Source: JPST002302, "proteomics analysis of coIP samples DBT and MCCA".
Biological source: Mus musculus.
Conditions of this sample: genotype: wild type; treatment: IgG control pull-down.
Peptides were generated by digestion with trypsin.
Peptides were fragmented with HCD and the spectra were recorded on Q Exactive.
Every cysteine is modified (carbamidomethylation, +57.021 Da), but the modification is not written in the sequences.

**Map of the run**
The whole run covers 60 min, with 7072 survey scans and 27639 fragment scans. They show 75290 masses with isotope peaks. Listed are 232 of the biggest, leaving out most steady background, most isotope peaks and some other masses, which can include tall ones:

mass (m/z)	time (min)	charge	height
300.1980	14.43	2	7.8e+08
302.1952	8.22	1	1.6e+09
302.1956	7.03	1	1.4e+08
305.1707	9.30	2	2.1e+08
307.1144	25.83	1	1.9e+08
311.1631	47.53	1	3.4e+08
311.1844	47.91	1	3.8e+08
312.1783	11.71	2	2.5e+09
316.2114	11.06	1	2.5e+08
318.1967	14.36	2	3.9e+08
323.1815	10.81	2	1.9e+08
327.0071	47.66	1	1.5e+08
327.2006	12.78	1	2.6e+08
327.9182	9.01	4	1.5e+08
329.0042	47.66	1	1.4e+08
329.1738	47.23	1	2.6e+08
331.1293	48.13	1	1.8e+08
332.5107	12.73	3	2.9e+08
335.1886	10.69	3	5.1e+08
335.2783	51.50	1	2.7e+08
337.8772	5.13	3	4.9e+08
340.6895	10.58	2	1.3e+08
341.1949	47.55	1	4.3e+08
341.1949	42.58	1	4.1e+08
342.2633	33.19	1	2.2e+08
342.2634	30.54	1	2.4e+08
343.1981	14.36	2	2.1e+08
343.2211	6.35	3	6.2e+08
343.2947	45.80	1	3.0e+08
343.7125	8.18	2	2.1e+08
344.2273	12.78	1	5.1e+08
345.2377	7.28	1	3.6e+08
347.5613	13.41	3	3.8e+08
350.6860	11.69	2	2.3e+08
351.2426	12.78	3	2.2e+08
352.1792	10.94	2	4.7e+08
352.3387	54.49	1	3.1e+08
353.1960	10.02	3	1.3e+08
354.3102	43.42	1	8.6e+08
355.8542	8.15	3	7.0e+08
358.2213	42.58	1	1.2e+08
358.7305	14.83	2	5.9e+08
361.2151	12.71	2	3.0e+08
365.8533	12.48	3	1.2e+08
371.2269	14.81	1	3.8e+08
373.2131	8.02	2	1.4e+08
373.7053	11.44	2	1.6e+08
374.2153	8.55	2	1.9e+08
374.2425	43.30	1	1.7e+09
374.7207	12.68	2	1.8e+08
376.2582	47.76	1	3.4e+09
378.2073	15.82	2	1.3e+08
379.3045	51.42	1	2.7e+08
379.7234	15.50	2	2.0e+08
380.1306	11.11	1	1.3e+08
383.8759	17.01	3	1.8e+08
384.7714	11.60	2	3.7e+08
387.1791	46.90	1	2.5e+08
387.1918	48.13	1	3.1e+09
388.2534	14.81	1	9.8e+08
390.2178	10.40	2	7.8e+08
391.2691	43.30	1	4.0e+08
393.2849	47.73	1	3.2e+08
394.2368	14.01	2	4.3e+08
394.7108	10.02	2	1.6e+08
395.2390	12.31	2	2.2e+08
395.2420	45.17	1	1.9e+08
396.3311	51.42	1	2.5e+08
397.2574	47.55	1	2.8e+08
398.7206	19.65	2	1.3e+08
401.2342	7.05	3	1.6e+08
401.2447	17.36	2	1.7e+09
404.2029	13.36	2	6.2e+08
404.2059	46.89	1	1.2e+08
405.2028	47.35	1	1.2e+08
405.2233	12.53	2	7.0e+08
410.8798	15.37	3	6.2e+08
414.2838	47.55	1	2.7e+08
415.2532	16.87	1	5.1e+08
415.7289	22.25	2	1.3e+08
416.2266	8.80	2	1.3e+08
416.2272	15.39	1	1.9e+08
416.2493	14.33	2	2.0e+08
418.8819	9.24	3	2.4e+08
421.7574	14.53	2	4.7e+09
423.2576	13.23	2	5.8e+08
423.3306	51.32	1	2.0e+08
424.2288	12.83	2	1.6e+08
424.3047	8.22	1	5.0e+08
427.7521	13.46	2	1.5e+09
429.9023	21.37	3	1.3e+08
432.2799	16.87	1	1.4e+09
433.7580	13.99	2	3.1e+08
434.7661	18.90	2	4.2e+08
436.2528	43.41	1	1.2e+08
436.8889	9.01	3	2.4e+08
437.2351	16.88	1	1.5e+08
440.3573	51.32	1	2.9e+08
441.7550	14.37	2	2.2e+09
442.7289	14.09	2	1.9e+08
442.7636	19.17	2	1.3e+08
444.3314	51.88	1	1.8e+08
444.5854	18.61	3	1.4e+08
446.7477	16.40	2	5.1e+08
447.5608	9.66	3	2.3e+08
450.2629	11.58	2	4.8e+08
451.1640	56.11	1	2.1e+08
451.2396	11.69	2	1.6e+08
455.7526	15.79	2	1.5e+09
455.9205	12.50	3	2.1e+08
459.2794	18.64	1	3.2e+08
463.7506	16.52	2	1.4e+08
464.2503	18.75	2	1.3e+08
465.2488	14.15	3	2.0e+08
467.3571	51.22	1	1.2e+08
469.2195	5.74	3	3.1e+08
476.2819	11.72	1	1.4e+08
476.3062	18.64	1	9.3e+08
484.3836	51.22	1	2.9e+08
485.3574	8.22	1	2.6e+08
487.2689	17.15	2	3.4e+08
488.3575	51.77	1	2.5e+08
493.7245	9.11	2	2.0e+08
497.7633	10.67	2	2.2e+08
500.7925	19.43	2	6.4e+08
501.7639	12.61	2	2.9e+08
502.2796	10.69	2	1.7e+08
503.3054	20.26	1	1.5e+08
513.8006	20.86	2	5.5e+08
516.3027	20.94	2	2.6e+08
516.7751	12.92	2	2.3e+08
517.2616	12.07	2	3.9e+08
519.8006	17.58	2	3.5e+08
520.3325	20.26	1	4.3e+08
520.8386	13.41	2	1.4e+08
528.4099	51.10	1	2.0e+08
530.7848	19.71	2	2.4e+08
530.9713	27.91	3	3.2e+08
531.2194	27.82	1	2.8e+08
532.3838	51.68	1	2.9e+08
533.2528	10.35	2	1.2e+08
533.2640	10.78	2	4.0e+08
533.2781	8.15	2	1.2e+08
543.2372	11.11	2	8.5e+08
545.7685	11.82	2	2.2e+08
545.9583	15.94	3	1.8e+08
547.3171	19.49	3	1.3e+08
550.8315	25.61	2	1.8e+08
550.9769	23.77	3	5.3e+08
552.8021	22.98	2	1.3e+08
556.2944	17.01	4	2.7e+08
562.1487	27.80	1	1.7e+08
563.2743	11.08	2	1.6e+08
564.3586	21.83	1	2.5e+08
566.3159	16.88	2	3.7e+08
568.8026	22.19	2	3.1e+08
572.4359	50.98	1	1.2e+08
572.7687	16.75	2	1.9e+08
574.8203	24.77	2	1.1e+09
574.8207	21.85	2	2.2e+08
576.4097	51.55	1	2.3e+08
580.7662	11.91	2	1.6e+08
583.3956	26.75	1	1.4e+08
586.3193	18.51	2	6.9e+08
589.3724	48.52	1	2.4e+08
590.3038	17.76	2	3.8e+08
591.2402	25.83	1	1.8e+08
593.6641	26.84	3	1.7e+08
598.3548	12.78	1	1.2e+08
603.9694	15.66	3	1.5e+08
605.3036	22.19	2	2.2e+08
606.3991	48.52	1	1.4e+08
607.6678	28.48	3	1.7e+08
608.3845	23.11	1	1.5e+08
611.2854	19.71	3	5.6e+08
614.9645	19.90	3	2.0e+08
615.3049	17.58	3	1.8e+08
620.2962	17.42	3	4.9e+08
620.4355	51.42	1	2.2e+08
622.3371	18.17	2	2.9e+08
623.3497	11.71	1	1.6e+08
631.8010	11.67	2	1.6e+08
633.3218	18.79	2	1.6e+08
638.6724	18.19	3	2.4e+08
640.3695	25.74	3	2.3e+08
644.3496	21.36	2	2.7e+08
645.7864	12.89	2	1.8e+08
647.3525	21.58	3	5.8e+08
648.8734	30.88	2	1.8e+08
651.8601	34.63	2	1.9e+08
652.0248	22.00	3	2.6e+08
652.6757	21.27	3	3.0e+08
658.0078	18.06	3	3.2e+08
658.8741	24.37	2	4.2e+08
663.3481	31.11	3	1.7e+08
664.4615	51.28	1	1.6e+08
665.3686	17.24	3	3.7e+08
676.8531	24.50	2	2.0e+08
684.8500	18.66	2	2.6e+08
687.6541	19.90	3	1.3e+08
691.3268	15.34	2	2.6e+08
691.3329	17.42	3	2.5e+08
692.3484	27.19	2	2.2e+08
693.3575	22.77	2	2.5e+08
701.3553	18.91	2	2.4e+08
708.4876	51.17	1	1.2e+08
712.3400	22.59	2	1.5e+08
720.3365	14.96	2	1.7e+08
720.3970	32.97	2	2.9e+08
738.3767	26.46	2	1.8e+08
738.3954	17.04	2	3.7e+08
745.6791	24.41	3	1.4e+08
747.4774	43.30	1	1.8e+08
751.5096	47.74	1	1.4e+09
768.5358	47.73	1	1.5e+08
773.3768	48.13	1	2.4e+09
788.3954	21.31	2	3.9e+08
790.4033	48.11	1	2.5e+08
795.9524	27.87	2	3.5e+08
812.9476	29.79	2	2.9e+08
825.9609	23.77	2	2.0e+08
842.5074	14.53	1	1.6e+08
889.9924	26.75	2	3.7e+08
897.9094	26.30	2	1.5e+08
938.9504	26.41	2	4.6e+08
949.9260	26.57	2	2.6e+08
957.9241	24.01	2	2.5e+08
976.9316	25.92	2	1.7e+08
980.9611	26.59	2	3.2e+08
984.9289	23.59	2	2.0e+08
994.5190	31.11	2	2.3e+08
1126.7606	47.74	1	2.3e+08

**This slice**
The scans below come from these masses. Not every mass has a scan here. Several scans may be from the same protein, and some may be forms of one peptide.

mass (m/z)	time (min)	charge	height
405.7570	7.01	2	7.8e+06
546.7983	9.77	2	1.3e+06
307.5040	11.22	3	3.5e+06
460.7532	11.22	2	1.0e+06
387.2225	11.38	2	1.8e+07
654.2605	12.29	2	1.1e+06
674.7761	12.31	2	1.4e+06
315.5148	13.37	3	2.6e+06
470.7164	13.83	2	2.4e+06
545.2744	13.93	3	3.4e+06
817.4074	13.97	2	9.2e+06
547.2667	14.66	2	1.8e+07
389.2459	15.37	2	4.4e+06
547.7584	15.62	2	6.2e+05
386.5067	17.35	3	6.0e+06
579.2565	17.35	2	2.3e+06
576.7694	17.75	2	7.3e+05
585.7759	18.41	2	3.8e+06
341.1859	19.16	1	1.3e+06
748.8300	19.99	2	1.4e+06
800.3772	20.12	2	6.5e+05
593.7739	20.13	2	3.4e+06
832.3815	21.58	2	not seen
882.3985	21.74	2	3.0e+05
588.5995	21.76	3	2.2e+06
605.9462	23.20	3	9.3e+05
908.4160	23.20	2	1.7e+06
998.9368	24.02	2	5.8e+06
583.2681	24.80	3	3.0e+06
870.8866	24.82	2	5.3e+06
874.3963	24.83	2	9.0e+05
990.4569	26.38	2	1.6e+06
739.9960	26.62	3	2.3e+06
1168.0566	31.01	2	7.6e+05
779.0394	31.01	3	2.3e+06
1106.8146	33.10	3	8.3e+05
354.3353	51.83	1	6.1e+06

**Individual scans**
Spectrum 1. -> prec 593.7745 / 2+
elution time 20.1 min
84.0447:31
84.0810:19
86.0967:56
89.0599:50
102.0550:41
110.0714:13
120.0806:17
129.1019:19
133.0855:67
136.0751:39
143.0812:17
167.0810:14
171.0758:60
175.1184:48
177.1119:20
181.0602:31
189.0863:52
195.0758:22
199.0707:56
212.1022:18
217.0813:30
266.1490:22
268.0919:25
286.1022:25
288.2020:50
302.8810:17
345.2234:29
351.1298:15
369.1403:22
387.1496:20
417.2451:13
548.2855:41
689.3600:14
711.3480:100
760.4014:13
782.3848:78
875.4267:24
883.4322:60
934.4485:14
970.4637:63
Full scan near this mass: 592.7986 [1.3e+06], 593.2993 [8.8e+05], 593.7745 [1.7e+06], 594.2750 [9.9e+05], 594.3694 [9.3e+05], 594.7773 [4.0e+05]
Potential peptides:
  [Acetyl]-SSSTAYMELR (confidence 0.90)
Explained peaks: 175.12 (y1); 288.20 (y2); 417.25 (y3); 548.29 (y4); 711.35 (y5); 782.38 (y6); 883.43 (y7); 970.46 (y8); 217.08 (b2); 199.07 (b2-H2O); 286.10 (b3-H2O); 387.15 (b4-H2O); 102.06 (a1); 189.09 (a2); 84.04 (imm. E-H2O); 86.10 (imm. L/I); 136.08 (imm. Y)

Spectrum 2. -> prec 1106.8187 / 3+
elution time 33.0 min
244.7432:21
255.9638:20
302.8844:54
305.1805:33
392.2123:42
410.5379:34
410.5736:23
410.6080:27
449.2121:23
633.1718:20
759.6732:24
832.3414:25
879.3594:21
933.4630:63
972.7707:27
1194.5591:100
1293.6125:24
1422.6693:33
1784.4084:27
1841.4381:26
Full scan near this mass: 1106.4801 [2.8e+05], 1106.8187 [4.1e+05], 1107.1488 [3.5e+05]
Potential peptides: unassigned

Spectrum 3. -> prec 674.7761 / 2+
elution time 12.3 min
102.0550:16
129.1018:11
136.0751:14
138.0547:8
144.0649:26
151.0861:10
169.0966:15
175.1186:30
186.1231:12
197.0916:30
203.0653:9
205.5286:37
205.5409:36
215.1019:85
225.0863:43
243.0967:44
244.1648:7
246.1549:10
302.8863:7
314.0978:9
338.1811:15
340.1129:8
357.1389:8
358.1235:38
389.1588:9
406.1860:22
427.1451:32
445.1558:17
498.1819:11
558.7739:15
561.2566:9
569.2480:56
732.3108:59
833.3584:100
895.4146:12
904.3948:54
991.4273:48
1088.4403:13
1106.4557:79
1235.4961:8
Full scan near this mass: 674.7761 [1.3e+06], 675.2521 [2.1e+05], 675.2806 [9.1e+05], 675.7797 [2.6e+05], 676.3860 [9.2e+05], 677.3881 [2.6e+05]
Potential peptides:
  [Acetyl]-AEDSATYYCAR (confidence 0.85)
Explained peaks: 175.12 (y1); 246.15 (y2); 406.19 (y3); 569.25 (y4); 732.31 (y5); 833.36 (y6); 904.39 (y7); 991.43 (y8); 1106.46 (y9); 1235.50 (y10); 243.10 (b2); 358.12 (b3); 445.16 (b4); 389.16 (y3-NH3); 1088.44 (y9-H2O); 225.09 (b2-H2O); 340.11 (b3-H2O); 427.15 (b4-H2O); 498.18 (b5-H2O); 215.10 (a2); 203.07 (int. DS); 102.06 (imm. E); 136.08 (imm. Y)

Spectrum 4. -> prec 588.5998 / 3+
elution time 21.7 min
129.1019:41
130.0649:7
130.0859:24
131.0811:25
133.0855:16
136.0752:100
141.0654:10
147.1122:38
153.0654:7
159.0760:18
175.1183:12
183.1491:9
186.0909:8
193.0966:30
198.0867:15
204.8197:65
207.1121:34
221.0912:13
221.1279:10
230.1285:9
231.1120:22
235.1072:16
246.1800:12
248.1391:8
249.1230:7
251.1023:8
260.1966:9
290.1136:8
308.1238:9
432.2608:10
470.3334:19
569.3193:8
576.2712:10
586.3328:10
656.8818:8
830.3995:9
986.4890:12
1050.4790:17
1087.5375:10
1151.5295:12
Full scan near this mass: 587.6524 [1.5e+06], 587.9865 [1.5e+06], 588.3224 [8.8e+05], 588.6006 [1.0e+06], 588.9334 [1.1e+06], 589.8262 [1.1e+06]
Potential peptides:
  ASGYSFTGHNM[Oxidation]YWVK (confidence 0.90)
Explained peaks: 147.11 (y1); 246.18 (y2); 432.26 (y3); 1050.48 (y8); 1151.53 (y9); 576.27 (y9 2+); 159.08 (b2); 129.10 (y1-H2O); 130.09 (y1-NH3); 141.07 (b2-H2O); 198.09 (b3-H2O); 131.08 (a2); 193.10 (int. GY-CO); 207.11 (int. SF-CO); 221.09 (int. GY); 221.13 (int. FT-CO); 231.11 (int. FT-H2O); 235.11 (int. SF); 249.12 (int. FT); 251.10 (int. YS); 290.11 (int. SGY-H2O); 308.12 (int. SGY); 136.08 (imm. Y)

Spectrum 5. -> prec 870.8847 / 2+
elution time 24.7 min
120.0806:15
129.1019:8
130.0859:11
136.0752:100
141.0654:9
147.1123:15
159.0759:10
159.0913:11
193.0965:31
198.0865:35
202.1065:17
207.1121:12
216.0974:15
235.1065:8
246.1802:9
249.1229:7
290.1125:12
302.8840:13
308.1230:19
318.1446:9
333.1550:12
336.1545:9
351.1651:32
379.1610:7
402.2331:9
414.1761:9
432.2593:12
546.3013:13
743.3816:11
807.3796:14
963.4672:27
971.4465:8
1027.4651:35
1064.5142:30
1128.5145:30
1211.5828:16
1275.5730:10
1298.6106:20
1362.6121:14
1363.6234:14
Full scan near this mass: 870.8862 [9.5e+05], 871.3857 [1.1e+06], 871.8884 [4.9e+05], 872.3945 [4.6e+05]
Potential peptides:
  ASGYSFTGYNM[Oxidation]NWVK (confidence 0.99)
Explained peaks: 147.11 (y1); 246.18 (y2); 432.26 (y3); 546.30 (y4); 807.38 (y6); 1027.47 (y8); 1128.51 (y9); 1275.57 (y10); 1362.61 (y11); 159.08 (b2); 216.10 (b3); 379.16 (b4); 129.10 (y1-H2O); 130.09 (y1-NH3); 743.38 (y6-CH4SO); 963.47 (y8-CH4SO); 1064.51 (y9-CH4SO); 1211.58 (y10-CH4SO); 1298.61 (y11-CH4SO); 141.07 (b2-H2O); 198.09 (b3-H2O); 351.17 (a4); 207.11 (int. SF-CO); 235.11 (int. SF); 249.12 (int. FT); 290.11 (int. SGY-H2O); 308.12 (int. SGY); 318.14 (int. SFT-H2O); 336.15 (int. SFT); 120.08 (imm. F); 136.08 (imm. Y); 159.09 (imm. W); 1363.62 (y11 M+1)

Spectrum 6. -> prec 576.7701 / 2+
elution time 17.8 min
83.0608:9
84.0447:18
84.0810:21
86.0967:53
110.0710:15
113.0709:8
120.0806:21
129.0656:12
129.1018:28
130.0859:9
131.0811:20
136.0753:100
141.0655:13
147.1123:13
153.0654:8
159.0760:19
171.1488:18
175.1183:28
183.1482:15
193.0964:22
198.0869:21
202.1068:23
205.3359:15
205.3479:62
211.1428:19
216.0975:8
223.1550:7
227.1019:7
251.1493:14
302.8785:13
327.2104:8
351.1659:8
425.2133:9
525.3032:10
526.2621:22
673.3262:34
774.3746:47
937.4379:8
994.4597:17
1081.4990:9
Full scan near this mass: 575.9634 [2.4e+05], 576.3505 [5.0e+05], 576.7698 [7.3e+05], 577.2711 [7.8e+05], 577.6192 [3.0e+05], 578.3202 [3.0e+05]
Potential peptides:
  ASGYTFTSYR (confidence 0.99)
Explained peaks: 175.12 (y1); 425.21 (y3); 526.26 (y4); 673.33 (y5); 774.37 (y6); 937.44 (y7); 994.46 (y8); 1081.50 (y9); 159.08 (b2); 216.10 (b3); 141.07 (b2-H2O); 198.09 (b3-H2O); 131.08 (a2); 120.08 (imm. F); 136.08 (imm. Y)

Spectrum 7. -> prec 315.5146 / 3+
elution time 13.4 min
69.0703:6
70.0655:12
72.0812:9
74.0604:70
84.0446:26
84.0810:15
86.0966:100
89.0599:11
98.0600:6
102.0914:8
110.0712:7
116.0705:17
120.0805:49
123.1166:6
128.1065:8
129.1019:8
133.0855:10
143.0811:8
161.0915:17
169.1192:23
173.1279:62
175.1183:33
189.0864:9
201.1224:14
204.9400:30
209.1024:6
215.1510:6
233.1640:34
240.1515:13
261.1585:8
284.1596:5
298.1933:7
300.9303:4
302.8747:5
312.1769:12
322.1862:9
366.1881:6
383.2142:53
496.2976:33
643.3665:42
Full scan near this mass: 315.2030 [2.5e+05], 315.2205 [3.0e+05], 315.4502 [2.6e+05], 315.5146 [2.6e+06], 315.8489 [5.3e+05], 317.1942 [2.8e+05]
Potential peptides:
  TSIFIAHR (confidence 0.99)
Explained peaks: 175.12 (y1); 312.18 (y2); 383.21 (y3); 496.30 (y4); 643.37 (y5); 322.19 (y5 2+); 189.09 (b2); 366.19 (y3-NH3); 284.16 (b3-H2O); 74.06 (a1); 161.09 (a2); 173.13 (int. SI-CO); 201.12 (int. SI); 209.10 (int. AH); 233.16 (int. IF-CO); 261.16 (int. IF); 86.10 (imm. L/I); 110.07 (imm. H); 120.08 (imm. F)

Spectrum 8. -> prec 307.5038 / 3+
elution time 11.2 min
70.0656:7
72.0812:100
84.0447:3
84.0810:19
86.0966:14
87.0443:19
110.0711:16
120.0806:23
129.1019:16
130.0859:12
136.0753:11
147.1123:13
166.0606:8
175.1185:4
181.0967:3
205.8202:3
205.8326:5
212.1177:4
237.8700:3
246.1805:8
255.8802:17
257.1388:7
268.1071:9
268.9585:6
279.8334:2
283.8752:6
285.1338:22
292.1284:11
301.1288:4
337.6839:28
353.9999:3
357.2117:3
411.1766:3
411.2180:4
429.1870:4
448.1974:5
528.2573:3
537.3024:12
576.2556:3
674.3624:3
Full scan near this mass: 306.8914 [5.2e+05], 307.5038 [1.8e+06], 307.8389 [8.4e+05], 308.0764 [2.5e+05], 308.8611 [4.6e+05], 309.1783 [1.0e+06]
Potential peptides:
  VFHYQVK (confidence 0.99)
Explained peaks: 147.11 (y1); 246.18 (y2); 537.30 (y4); 674.36 (y5); 337.68 (y5 2+); 411.22 (y6 2+); 129.10 (y1-H2O); 130.09 (y1-NH3); 357.21 (y3-NH3); 257.14 (int. FH-CO); 285.13 (int. FH); 292.13 (int. YQ); 301.13 (int. HY); 429.19 (int. HYQ); 448.20 (int. FHY); 528.26 (int. HYQV); 576.26 (int. FHYQ); 72.08 (imm. V); 84.04 (imm. Q-NH3); 84.08 (imm. K-NH3); 110.07 (imm. H); 120.08 (imm. F); 136.08 (imm. Y)

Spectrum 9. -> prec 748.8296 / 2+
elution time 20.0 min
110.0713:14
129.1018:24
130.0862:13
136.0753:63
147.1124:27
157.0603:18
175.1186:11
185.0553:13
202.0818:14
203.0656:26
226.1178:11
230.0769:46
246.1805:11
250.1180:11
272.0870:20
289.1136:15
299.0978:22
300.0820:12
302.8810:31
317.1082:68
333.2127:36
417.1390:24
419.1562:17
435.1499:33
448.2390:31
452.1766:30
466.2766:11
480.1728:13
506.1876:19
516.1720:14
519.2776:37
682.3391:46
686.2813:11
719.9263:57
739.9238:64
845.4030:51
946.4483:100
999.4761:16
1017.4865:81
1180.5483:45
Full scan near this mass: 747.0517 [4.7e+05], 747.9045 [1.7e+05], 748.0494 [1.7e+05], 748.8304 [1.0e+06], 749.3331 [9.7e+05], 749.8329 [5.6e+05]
Potential peptides:
  SN[Deamidated]NYATYYADSVK (confidence 0.50)
  SNN[Deamidated]YATYYADSVK (confidence 0.45)
Too few site-determining ions to place the modification firmly.
Explained peaks, taking the likeliest candidate: 147.11 (y1); 246.18 (y2); 333.21 (y3); 448.24 (y4); 519.28 (y5); 682.34 (y6); 845.40 (y7); 946.45 (y8); 1017.49 (y9); 1180.55 (y10); 203.07 (b2); 317.11 (b3); 480.17 (b4); 129.10 (y1-H2O); 130.09 (y1-NH3); 999.48 (y9-H2O); 185.06 (b2-H2O); 299.10 (b3-H2O); 300.08 (b3-NH3); 289.11 (a3); 452.18 (a4); 202.08 (int. N[Deamidated]N-CO); 230.08 (int. N[Deamidated]N); 136.08 (imm. Y)

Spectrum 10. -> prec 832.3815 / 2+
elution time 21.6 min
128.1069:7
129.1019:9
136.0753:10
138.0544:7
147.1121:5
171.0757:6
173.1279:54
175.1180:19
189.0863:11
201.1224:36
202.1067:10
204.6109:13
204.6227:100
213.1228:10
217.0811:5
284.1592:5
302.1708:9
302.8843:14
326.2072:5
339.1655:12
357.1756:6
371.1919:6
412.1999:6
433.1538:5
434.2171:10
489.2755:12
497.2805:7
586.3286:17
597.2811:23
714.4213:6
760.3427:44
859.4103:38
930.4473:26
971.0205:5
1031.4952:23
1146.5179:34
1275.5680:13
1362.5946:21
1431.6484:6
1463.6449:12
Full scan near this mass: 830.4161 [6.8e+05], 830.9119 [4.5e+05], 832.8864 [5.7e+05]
Potential peptides: unassigned

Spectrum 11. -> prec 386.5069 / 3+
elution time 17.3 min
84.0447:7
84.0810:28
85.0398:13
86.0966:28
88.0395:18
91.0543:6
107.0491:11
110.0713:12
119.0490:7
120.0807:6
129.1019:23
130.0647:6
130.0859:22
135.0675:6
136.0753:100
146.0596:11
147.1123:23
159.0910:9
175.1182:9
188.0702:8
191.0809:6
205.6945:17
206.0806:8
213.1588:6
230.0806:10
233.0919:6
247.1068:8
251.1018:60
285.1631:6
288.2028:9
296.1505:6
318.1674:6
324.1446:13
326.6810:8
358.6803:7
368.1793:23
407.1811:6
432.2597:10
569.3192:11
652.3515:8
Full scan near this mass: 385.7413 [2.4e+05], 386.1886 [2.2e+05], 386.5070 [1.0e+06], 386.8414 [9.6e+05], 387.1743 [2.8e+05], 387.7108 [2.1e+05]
Potential peptides:
  DYYM[Oxidation]HWVK (confidence 0.99)
Explained peaks: 147.11 (y1); 432.26 (y3); 569.32 (y4); 285.16 (y4 2+); 358.68 (y5 2+); 129.10 (y1-H2O); 130.09 (y1-NH3); 652.35 (y5-CH4SO); 326.68 (y5-CH4SO 2+); 88.04 (a1); 251.10 (a2); 296.15 (int. HW-CO); 324.14 (int. HW); 84.08 (imm. K-NH3); 110.07 (imm. H); 136.08 (imm. Y); 159.09 (imm. W)

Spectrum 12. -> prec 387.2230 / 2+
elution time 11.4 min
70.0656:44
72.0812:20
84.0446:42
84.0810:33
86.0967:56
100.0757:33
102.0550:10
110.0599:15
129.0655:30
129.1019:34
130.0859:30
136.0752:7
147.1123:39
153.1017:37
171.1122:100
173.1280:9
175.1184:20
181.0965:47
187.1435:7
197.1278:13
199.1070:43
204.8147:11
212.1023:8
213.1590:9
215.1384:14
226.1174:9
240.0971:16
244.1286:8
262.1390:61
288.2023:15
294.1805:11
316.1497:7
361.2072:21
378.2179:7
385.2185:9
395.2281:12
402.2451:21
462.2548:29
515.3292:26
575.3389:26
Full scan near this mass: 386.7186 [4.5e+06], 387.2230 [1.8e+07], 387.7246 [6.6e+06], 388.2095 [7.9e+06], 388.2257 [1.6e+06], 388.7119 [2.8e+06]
Potential peptides:
  [Delta:H(2)C(2)]-ATLTVDK (confidence 0.50)
  PTLTVDK (confidence 0.40)
Another sequence also explains some of the peaks.
Explained peaks, taking the likeliest candidate: 147.11 (y1); 262.14 (y2); 361.21 (y3); 462.25 (y4); 575.34 (y5); 199.11 (b2); 129.10 (y1-H2O); 130.09 (y1-NH3); 244.13 (y2-H2O); 181.10 (b2-H2O); 294.18 (b3-H2O); 395.23 (b4-H2O); 70.07 (a1); 171.11 (a2); 378.22 (precursor-H2O 2+); 187.14 (int. TL-CO); 197.13 (int. TL-H2O); 215.14 (int. TL); 316.15 (int. TVD); 72.08 (imm. V); 84.08 (imm. K-NH3); 86.10 (imm. L/I)

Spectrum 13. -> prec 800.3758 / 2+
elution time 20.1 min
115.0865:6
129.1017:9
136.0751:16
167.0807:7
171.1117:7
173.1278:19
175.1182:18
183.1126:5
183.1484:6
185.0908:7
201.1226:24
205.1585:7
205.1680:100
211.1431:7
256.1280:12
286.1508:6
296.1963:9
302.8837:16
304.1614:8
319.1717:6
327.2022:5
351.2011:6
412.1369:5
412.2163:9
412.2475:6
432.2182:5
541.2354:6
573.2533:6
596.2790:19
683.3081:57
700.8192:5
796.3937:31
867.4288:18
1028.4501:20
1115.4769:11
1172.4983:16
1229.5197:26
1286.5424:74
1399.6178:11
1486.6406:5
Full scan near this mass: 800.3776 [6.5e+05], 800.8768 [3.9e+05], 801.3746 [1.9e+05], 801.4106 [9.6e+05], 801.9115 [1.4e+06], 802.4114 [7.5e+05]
Potential peptides: none found

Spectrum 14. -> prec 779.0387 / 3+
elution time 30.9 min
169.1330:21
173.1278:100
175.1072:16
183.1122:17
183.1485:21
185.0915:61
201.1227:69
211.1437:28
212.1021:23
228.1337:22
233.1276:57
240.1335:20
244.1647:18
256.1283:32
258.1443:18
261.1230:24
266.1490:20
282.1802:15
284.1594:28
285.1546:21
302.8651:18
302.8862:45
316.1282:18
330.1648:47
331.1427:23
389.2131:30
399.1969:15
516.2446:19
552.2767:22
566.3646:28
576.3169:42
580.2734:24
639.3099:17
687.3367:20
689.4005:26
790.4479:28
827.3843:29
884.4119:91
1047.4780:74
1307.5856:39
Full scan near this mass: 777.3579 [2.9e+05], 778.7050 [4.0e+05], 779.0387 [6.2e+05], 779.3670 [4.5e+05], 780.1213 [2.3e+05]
Potential peptides:
  SLEWIGNIDPYYGSTSYNQK (confidence 0.90)
Explained peaks: 389.21 (y3); 552.28 (y4); 639.31 (y5); 827.38 (y7); 884.41 (y8); 1047.48 (y9); 1307.59 (y11); 201.12 (b2); 330.16 (b3); 516.24 (b4); 258.14 (y2-NH3); 183.11 (b2-H2O); 173.13 (a2); 228.13 (int. NI); 233.13 (int. PY-CO); 261.12 (int. PY); 285.15 (int. IGN); 316.13 (int. EW)

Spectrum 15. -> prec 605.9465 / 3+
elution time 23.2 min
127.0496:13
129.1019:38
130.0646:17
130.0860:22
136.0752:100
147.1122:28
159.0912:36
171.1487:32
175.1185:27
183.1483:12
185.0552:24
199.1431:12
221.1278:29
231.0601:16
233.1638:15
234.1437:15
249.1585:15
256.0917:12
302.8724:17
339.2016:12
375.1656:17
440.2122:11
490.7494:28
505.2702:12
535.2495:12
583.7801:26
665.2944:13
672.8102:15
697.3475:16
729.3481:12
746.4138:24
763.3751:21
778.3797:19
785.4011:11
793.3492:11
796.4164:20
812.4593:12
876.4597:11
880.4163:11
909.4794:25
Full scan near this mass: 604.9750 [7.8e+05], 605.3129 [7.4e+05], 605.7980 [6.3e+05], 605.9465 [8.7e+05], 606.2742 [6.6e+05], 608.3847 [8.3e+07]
Potential peptides:
  DDSQSMLYLQM[Oxidation]NNLK (confidence 0.90)
Explained peaks: 147.11 (y1); 763.38 (y6); 876.46 (y7); 231.06 (b2); 129.10 (y1-H2O); 130.09 (y1-NH3); 812.46 (y7-CH4SO); 136.08 (imm. Y)

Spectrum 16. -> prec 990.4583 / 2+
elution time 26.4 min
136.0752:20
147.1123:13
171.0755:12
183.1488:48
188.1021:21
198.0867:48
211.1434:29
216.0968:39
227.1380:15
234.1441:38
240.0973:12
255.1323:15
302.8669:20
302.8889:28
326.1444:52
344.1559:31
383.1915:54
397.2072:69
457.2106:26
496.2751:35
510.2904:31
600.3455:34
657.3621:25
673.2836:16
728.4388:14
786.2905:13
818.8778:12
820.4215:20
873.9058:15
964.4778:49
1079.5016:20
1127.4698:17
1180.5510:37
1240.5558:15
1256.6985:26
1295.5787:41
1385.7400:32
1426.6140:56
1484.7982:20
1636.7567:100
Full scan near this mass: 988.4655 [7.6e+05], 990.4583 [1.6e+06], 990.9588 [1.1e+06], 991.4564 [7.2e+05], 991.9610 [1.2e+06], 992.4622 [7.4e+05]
Potential peptides:
  NTQPIMDTDGSYFIYSK (confidence 0.99)
Explained peaks: 147.11 (y1); 234.14 (y2); 397.21 (y3); 510.29 (y4); 657.36 (y5); 820.42 (y6); 964.48 (y8); 1079.50 (y9); 1180.55 (y10); 1295.58 (y11); 1426.61 (y12); 1636.76 (y14); 818.88 (y14 2+); 216.10 (b2); 344.16 (b3); 873.91 (y15-H2O 2+); 198.09 (b2-H2O); 326.14 (b3-H2O); 188.10 (a2); 183.15 (int. PI-CO); 211.14 (int. PI); 457.21 (int. PIMD); 673.28 (int. PIMDTD); 136.08 (imm. Y)

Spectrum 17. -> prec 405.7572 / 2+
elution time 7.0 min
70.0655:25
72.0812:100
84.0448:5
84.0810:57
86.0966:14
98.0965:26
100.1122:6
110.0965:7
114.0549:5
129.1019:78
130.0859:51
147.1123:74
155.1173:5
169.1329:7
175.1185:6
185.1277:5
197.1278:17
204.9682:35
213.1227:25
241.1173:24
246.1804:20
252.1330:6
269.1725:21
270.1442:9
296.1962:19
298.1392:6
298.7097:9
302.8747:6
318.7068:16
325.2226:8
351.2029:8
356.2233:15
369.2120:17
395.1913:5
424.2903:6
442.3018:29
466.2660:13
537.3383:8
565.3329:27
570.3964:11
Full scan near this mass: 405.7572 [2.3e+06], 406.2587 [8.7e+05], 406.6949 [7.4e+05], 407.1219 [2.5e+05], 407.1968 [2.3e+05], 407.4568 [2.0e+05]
Potential peptides: unidentified

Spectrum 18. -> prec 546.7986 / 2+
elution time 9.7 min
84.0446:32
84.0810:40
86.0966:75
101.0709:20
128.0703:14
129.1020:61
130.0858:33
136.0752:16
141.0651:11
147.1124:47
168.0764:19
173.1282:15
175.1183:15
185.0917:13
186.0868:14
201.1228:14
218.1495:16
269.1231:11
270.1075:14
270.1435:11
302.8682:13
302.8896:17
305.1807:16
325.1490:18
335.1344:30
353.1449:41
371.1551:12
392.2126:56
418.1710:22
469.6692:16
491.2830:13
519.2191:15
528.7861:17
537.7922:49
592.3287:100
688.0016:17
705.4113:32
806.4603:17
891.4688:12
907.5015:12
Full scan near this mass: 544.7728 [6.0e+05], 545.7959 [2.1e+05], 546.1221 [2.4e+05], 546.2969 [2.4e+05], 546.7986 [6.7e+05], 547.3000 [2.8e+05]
Potential peptides:
  QGTTITVSSAK (confidence 0.50)
  QGTTLTVSSAK (confidence 0.50)
I/L variants: identical fragment masses.
Explained peaks, taking the likeliest candidate: 147.11 (y1); 218.15 (y2); 305.18 (y3); 392.21 (y4); 491.28 (y5); 592.33 (y6); 705.41 (y7); 806.46 (y8); 907.50 (y9); 186.09 (b2); 129.10 (y1-H2O); 130.09 (y1-NH3); 201.12 (y2-NH3); 168.08 (b2-H2O); 269.12 (b3-H2O); 270.11 (b3-NH3); 371.16 (b4-NH3); 101.07 (a1); 537.79 (precursor-H2O 2+); 84.04 (imm. Q-NH3); 84.08 (imm. K-NH3); 86.10 (imm. L/I)

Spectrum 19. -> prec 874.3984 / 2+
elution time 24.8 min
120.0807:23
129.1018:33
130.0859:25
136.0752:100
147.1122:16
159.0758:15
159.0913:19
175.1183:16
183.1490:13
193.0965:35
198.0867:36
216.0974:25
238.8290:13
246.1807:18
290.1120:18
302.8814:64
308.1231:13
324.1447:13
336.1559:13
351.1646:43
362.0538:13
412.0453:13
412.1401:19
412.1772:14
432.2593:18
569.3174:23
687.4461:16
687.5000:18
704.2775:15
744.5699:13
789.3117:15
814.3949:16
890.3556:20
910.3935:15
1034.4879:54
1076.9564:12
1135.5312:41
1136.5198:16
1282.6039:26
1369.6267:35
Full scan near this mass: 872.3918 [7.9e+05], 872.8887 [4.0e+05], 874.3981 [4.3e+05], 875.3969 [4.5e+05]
Against scan 4, this peptide measures about 16.00 Da lighter. Recurring here: that scan's b2, y1, y2 and y3. Moved by the same mass: that scan's y8 to 1034.49, y9 to 1135.53.
Potential peptides:
  ASGYSFTGHNMYWVK (confidence 0.99)
Explained peaks: 147.11 (y1); 246.18 (y2); 432.26 (y3); 1034.49 (y8); 1135.53 (y9); 1282.60 (y10); 1369.63 (y11); 159.08 (b2); 216.10 (b3); 129.10 (y1-H2O); 130.09 (y1-NH3); 198.09 (b3-H2O); 290.11 (int. SGY-H2O); 308.12 (int. SGY); 336.16 (int. SFT); 120.08 (imm. F); 136.08 (imm. Y); 159.09 (imm. W)

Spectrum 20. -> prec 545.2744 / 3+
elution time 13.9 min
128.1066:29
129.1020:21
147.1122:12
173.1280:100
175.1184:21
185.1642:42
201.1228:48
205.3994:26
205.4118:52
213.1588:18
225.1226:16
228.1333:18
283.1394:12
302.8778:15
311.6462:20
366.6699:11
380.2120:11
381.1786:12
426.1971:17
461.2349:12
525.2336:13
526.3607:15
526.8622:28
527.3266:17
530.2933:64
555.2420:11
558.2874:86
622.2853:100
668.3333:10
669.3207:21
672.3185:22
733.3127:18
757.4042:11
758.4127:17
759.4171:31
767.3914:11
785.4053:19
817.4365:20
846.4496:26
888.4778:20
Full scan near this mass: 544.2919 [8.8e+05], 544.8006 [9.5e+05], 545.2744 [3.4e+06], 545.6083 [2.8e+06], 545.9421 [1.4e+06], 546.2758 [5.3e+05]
Potential peptides:
  LVESEGGLVQPGSSM[Oxidation]K (confidence 0.99)
Explained peaks: 147.11 (y1); 381.18 (y3); 525.23 (y5); 622.29 (y6); 311.65 (y6 2+); 213.16 (b2); 672.32 (b7); 785.41 (b8); 129.10 (y1-H2O); 461.23 (y5-CH4SO); 558.29 (y6-CH4SO); 733.31 (y7-NH3); 366.67 (y7-H2O 2+); 767.39 (b8-H2O); 185.16 (a2); 757.40 (a8); 228.13 (int. GGL); 283.14 (int. QPG)

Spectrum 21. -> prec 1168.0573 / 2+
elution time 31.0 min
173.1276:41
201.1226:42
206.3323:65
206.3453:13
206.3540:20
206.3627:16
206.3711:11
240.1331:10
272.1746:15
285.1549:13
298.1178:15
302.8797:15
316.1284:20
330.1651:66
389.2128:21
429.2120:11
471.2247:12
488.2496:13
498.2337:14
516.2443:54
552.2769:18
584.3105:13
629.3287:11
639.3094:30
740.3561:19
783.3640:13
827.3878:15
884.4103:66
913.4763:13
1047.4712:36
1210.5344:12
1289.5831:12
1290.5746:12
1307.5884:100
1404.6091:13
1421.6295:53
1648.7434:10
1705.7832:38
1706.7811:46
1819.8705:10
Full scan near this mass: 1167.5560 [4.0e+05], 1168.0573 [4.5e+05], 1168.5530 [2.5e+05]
The same neutral mass as scan 14, in a different charge state and at about the same time. Recurring here: that scan's b4, y3, y4, y5, y7, y8, y9 and y11.
Potential peptides:
  SLEWIGNIDPYYGSTSYNQK (confidence 0.90)
Explained peaks: 389.21 (y3); 552.28 (y4); 639.31 (y5); 740.36 (y6); 827.39 (y7); 884.41 (y8); 1047.47 (y9); 1210.53 (y10); 1307.59 (y11); 201.12 (b2); 330.17 (b3); 516.24 (b4); 629.33 (b5); 913.48 (b8); 1289.58 (y11-H2O); 1404.61 (y12-H2O); 498.23 (b4-H2O); 783.36 (b7-NH3); 173.13 (a2); 488.25 (a4); 285.15 (int. IGN); 298.12 (int. EW-H2O); 316.13 (int. EW); 429.21 (int. LEW)

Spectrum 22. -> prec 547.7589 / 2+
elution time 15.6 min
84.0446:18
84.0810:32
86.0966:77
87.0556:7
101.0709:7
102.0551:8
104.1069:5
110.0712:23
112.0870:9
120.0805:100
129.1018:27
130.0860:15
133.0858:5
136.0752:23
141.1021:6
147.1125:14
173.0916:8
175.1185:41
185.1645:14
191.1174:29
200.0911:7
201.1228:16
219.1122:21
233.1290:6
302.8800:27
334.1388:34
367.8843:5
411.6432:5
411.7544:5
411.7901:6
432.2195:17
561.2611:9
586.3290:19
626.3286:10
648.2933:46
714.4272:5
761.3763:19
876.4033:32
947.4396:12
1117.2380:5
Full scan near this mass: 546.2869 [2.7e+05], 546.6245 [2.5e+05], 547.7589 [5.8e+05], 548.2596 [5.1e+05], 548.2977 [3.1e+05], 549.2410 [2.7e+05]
Potential peptides:
  FADLSEAAN[Deamidated]R (confidence 0.98)
Explained peaks: 175.12 (y1); 432.22 (y4); 561.26 (y5); 648.29 (y6); 761.38 (y7); 876.40 (y8); 947.44 (y9); 219.11 (b2); 334.14 (b3); 191.12 (a2); 201.12 (int. LS); 84.04 (imm. E-H2O); 86.10 (imm. L/I); 102.06 (imm. E); 112.09 (imm. R-NH3); 120.08 (imm. F)

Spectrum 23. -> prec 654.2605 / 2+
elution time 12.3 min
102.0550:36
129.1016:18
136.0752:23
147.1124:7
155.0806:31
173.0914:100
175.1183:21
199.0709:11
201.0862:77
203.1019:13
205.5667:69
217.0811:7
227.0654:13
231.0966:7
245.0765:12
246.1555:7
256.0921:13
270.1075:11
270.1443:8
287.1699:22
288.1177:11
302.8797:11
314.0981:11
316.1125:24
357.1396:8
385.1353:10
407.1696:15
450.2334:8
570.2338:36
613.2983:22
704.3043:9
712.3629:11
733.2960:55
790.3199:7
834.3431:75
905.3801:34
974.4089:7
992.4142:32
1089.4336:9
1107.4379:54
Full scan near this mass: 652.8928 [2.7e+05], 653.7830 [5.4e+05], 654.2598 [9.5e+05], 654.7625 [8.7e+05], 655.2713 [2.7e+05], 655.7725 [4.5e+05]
Potential peptides: no peptide assigned

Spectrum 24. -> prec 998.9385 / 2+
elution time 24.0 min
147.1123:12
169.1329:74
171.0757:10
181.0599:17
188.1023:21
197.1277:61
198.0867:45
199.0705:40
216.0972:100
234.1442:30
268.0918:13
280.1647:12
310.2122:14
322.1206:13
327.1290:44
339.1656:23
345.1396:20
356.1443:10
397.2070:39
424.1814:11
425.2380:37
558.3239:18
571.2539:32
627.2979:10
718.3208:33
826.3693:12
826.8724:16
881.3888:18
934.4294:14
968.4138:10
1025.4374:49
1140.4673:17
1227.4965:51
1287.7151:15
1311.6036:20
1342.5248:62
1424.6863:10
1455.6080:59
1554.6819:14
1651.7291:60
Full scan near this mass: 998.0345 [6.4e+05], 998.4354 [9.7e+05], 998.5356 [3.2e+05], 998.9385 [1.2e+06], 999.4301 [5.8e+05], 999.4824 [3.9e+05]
Relative to scan 16, this peptide measures about 16.96 Da heavier. Recurring here: scan 16's b2, y1, y2 and y3.
Potential peptides:
  NTQ[Deamidated]PIM[Oxidation]DTDGSYFIYSK (confidence 0.70)
Explained peaks: 147.11 (y1); 234.14 (y2); 397.21 (y3); 826.87 (y14 2+); 216.10 (b2); 345.14 (b3); 198.09 (b2-H2O); 199.07 (b2-NH3); 327.13 (b3-H2O); 424.18 (b4-H2O); 188.10 (a2)

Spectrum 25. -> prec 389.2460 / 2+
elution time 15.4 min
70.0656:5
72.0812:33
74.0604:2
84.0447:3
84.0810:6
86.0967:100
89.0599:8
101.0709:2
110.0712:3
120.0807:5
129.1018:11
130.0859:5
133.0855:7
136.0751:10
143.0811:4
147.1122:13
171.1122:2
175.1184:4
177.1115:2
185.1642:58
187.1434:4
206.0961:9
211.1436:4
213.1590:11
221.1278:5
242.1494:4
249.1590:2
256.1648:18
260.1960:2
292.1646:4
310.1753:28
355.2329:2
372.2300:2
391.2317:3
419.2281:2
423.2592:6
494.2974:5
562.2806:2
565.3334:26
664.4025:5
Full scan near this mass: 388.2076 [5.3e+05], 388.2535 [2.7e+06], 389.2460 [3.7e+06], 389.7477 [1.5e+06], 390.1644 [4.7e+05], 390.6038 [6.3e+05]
Potential peptides:
  LVAALYK (confidence 0.98)
Explained peaks: 147.11 (y1); 310.18 (y2); 423.26 (y3); 494.30 (y4); 565.33 (y5); 664.40 (y6); 213.16 (b2); 355.23 (b4); 129.10 (y1-H2O); 130.09 (y1-NH3); 292.16 (y2-H2O); 185.16 (a2); 143.08 (int. AA); 171.11 (int. VA); 242.15 (int. VAA); 256.16 (int. AAL); 419.23 (int. AALY); 72.08 (imm. V); 84.08 (imm. K-NH3); 86.10 (imm. L/I); 136.08 (imm. Y)

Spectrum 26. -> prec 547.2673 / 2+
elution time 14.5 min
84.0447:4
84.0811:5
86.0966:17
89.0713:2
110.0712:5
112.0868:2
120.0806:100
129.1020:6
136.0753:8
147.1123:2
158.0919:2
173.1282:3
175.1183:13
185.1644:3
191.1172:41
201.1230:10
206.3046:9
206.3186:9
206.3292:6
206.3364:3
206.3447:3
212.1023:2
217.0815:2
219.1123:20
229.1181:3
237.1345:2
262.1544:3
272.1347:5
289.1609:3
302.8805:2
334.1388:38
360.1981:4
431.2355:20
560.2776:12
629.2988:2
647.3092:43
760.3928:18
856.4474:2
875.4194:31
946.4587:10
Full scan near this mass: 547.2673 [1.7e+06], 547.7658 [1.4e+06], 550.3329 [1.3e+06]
Compared with scan 22, this peptide measures about 0.98 Da lighter. The peaks in common include scan 22's b2, b3 and y1. Shifted by that mass: that scan's y4 to 431.24, y5 to 560.28, y6 to 647.31, y7 to 760.39, y8 to 875.42.
Potential peptides:
  FADLSEAANR (confidence 0.99)
Explained peaks: 175.12 (y1); 289.16 (y2); 360.20 (y3); 431.24 (y4); 560.28 (y5); 647.31 (y6); 760.39 (y7); 875.42 (y8); 946.46 (y9); 219.11 (b2); 334.14 (b3); 158.09 (y1-NH3); 272.13 (y2-NH3); 629.30 (y6-H2O); 191.12 (a2); 173.13 (int. LS-CO); 201.12 (int. LS); 217.08 (int. SE); 229.12 (int. DL); 84.04 (imm. E-H2O); 86.10 (imm. L/I); 112.09 (imm. R-NH3); 120.08 (imm. F)

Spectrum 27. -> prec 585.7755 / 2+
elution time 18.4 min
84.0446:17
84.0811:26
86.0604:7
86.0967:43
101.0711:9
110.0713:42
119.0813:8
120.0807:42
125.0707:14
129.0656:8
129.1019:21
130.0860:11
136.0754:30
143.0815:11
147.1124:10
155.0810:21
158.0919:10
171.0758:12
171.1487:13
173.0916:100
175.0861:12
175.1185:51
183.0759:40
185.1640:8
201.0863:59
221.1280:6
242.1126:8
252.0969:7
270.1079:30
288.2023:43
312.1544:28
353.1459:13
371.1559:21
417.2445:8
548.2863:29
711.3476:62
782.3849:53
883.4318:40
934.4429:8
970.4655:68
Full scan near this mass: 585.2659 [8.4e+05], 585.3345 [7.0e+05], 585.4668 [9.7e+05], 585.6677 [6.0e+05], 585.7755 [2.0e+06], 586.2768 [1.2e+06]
Relative to scan 1, this peptide measures about 16.00 Da lighter. Recurring here: scan 1's y1, y2, y3, y4, y5, y6, y7 and y8. Shifted by that mass: that scan's b2 to 201.09.
Potential peptides:
  [Delta:H(2)C(2)]-SSSTAYMELR (confidence 0.85)
Explained peaks: 175.12 (y1); 288.20 (y2); 417.24 (y3); 548.29 (y4); 711.35 (y5); 782.38 (y6); 883.43 (y7); 970.47 (y8); 201.09 (b2); 158.09 (y1-NH3); 183.08 (b2-H2O); 270.11 (b3-H2O); 371.16 (b4-H2O); 86.06 (a1); 173.09 (a2); 84.04 (imm. E-H2O); 86.10 (imm. L/I); 136.08 (imm. Y)

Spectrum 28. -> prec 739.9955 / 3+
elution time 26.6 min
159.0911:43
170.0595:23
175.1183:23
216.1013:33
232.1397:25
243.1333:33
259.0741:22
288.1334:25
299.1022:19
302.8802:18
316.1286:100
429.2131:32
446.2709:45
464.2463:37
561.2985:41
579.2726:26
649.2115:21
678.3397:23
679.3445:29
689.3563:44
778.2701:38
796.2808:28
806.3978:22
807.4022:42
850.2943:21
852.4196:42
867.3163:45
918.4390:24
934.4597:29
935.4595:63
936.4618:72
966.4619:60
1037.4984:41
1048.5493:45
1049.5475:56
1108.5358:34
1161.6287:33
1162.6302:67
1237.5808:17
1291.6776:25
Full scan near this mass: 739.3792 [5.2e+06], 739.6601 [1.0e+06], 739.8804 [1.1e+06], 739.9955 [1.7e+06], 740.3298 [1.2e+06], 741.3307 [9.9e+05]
Potential peptides:
  EM[Oxidation]EENFALEAANYQDTIGR as its M+1 isotope (confidence 0.90)
Explained peaks: 175.12 (y1); 232.14 (y2); 446.27 (y4); 561.30 (y5); 689.36 (y6); 852.42 (y7); 966.46 (y8); 1037.50 (y9); 1108.54 (y10); 1237.58 (y11); 649.21 (b5); 796.28 (b6); 867.32 (b7); 259.07 (b2-H2O); 778.27 (b6-H2O); 850.29 (b7-NH3)

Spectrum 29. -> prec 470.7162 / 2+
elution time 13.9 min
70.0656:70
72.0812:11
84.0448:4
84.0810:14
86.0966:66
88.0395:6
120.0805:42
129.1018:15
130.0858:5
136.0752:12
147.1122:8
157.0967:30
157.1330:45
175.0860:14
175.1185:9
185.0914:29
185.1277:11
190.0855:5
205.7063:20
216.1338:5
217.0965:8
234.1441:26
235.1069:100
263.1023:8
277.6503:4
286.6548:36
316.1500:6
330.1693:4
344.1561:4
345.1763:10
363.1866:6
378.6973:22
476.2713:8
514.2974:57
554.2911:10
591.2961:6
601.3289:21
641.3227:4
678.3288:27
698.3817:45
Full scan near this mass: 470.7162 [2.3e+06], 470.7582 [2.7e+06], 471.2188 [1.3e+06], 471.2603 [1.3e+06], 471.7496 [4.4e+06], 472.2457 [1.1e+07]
Potential peptides:
  DFSDIESK (confidence 0.99)
Explained peaks: 147.11 (y1); 234.14 (y2); 363.19 (y3); 476.27 (y4); 591.30 (y5); 678.33 (y6); 263.10 (b2); 129.10 (y1-H2O); 130.09 (y1-NH3); 216.13 (y2-H2O); 345.18 (y3-H2O); 88.04 (a1); 235.11 (a2); 316.15 (int. SDI); 84.04 (imm. E-H2O); 84.08 (imm. K-NH3); 86.10 (imm. L/I); 120.08 (imm. F)

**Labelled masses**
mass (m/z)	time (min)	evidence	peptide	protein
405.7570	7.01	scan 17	unknown	-
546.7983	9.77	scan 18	QGTTITVSSAK (I or L uncertain)	Igh
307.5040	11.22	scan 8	VFHYQVK	Lpl
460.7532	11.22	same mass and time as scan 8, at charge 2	VFHYQVK	Lpl
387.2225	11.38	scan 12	[Delta:H(2)C(2)]-ATLTVDK (only a guess)	Igh (or a close relative), if the peptide is right
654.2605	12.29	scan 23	unknown	-
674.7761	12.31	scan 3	[Acetyl]-AEDSATYYCAR	a variant or close relative of Anti-H5N1 hemagglutinin monoclonal anitbody H5M9 heavy chain (U5LP42)
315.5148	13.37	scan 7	TSIFIAHR	Abcb7
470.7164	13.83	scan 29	DFSDIESK	Lpl
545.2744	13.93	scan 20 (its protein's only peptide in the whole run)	LVESEGGLVQPGSSM[Oxidation]K	Ighv5-16 (rests on one peptide)
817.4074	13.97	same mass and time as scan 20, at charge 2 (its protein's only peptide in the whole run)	LVESEGGLVQPGSSM[Oxidation]K	Ighv5-16 (rests on one peptide)
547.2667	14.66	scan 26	FADLSEAANR	Vim
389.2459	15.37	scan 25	LVAALYK	Lpl (or a close relative)
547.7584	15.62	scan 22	FADLSEAAN[Deamidated]R	Vim
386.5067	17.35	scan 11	DYYM[Oxidation]HWVK	Igh
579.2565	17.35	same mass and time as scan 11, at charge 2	DYYM[Oxidation]HWVK	Igh
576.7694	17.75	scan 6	ASGYTFTSYR	a variant or close relative of Igh
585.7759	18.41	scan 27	[Delta:H(2)C(2)]-SSSTAYMELR	Igh
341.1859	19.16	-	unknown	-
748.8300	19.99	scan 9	SN[Deamidated]NYATYYADSVK (site uncertain)	Igh
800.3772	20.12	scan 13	unknown	-
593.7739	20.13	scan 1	[Acetyl]-SSSTAYMELR	Igh
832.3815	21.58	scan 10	unknown	-
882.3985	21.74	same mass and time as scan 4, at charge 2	ASGYSFTGHNM[Oxidation]YWVK	a variant or close relative of Igh
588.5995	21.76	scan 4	ASGYSFTGHNM[Oxidation]YWVK	a variant or close relative of Igh
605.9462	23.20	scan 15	DDSQSMLYLQM[Oxidation]NNLK	Igh
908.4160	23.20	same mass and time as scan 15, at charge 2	DDSQSMLYLQM[Oxidation]NNLK	Igh
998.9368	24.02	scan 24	NTQ[Deamidated]PIM[Oxidation]DTDGSYFIYSK (uncertain)	a variant or close relative of Anti-H5N1 hemagglutinin monoclonal anitbody H5M9 heavy chain (U5LP42), if the peptide is right
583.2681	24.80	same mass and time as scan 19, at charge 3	ASGYSFTGHNMYWVK	a variant or close relative of Igh
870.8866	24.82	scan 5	ASGYSFTGYNM[Oxidation]NWVK	a variant or close relative of Igh
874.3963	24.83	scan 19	ASGYSFTGHNMYWVK	a variant or close relative of Igh
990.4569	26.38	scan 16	NTQPIMDTDGSYFIYSK	a variant or close relative of Anti-H5N1 hemagglutinin monoclonal anitbody H5M9 heavy chain (U5LP42)
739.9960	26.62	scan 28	EM[Oxidation]EENFALEAANYQDTIGR as its M+1 isotope	Vim
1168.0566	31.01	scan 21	SLEWIGNIDPYYGSTSYNQK	a variant or close relative of Igh
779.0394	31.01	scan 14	SLEWIGNIDPYYGSTSYNQK	a variant or close relative of Igh
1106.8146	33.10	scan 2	unknown	-
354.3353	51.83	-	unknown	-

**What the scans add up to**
- Scans 1, 4, 5, 6, 11, 14, 18, 19, 21 and 27: 7 peptides of Igh protein (Igh, Q6PJA7) or of its close relatives. Scan 12 may belong here too.
- Scans 3 and 16: 2 peptides of Anti-H5N1 hemagglutinin monoclonal anitbody H5M9 heavy chain (U5LP42) or of its close relatives. Scan 24 may belong here too.
- Scans 8, 25 and 29: 3 peptides of Lipoprotein lipase (Lpl, P11152). These scans cover residues 33-40, 95-101 and 340-346 of its 474 residues. 1 of the peptides could also come from a close relative.
- Scans 9 and 15: 2 peptides of Igh protein (Igh, Q66K04). These scans cover residues 74-86 and 94-108 of its 471 residues.
- Scans 22, 26 and 28: 2 peptides of Vimentin (Vim, P20152). These scans cover residues 295-304 and 346-364 of its 466 residues.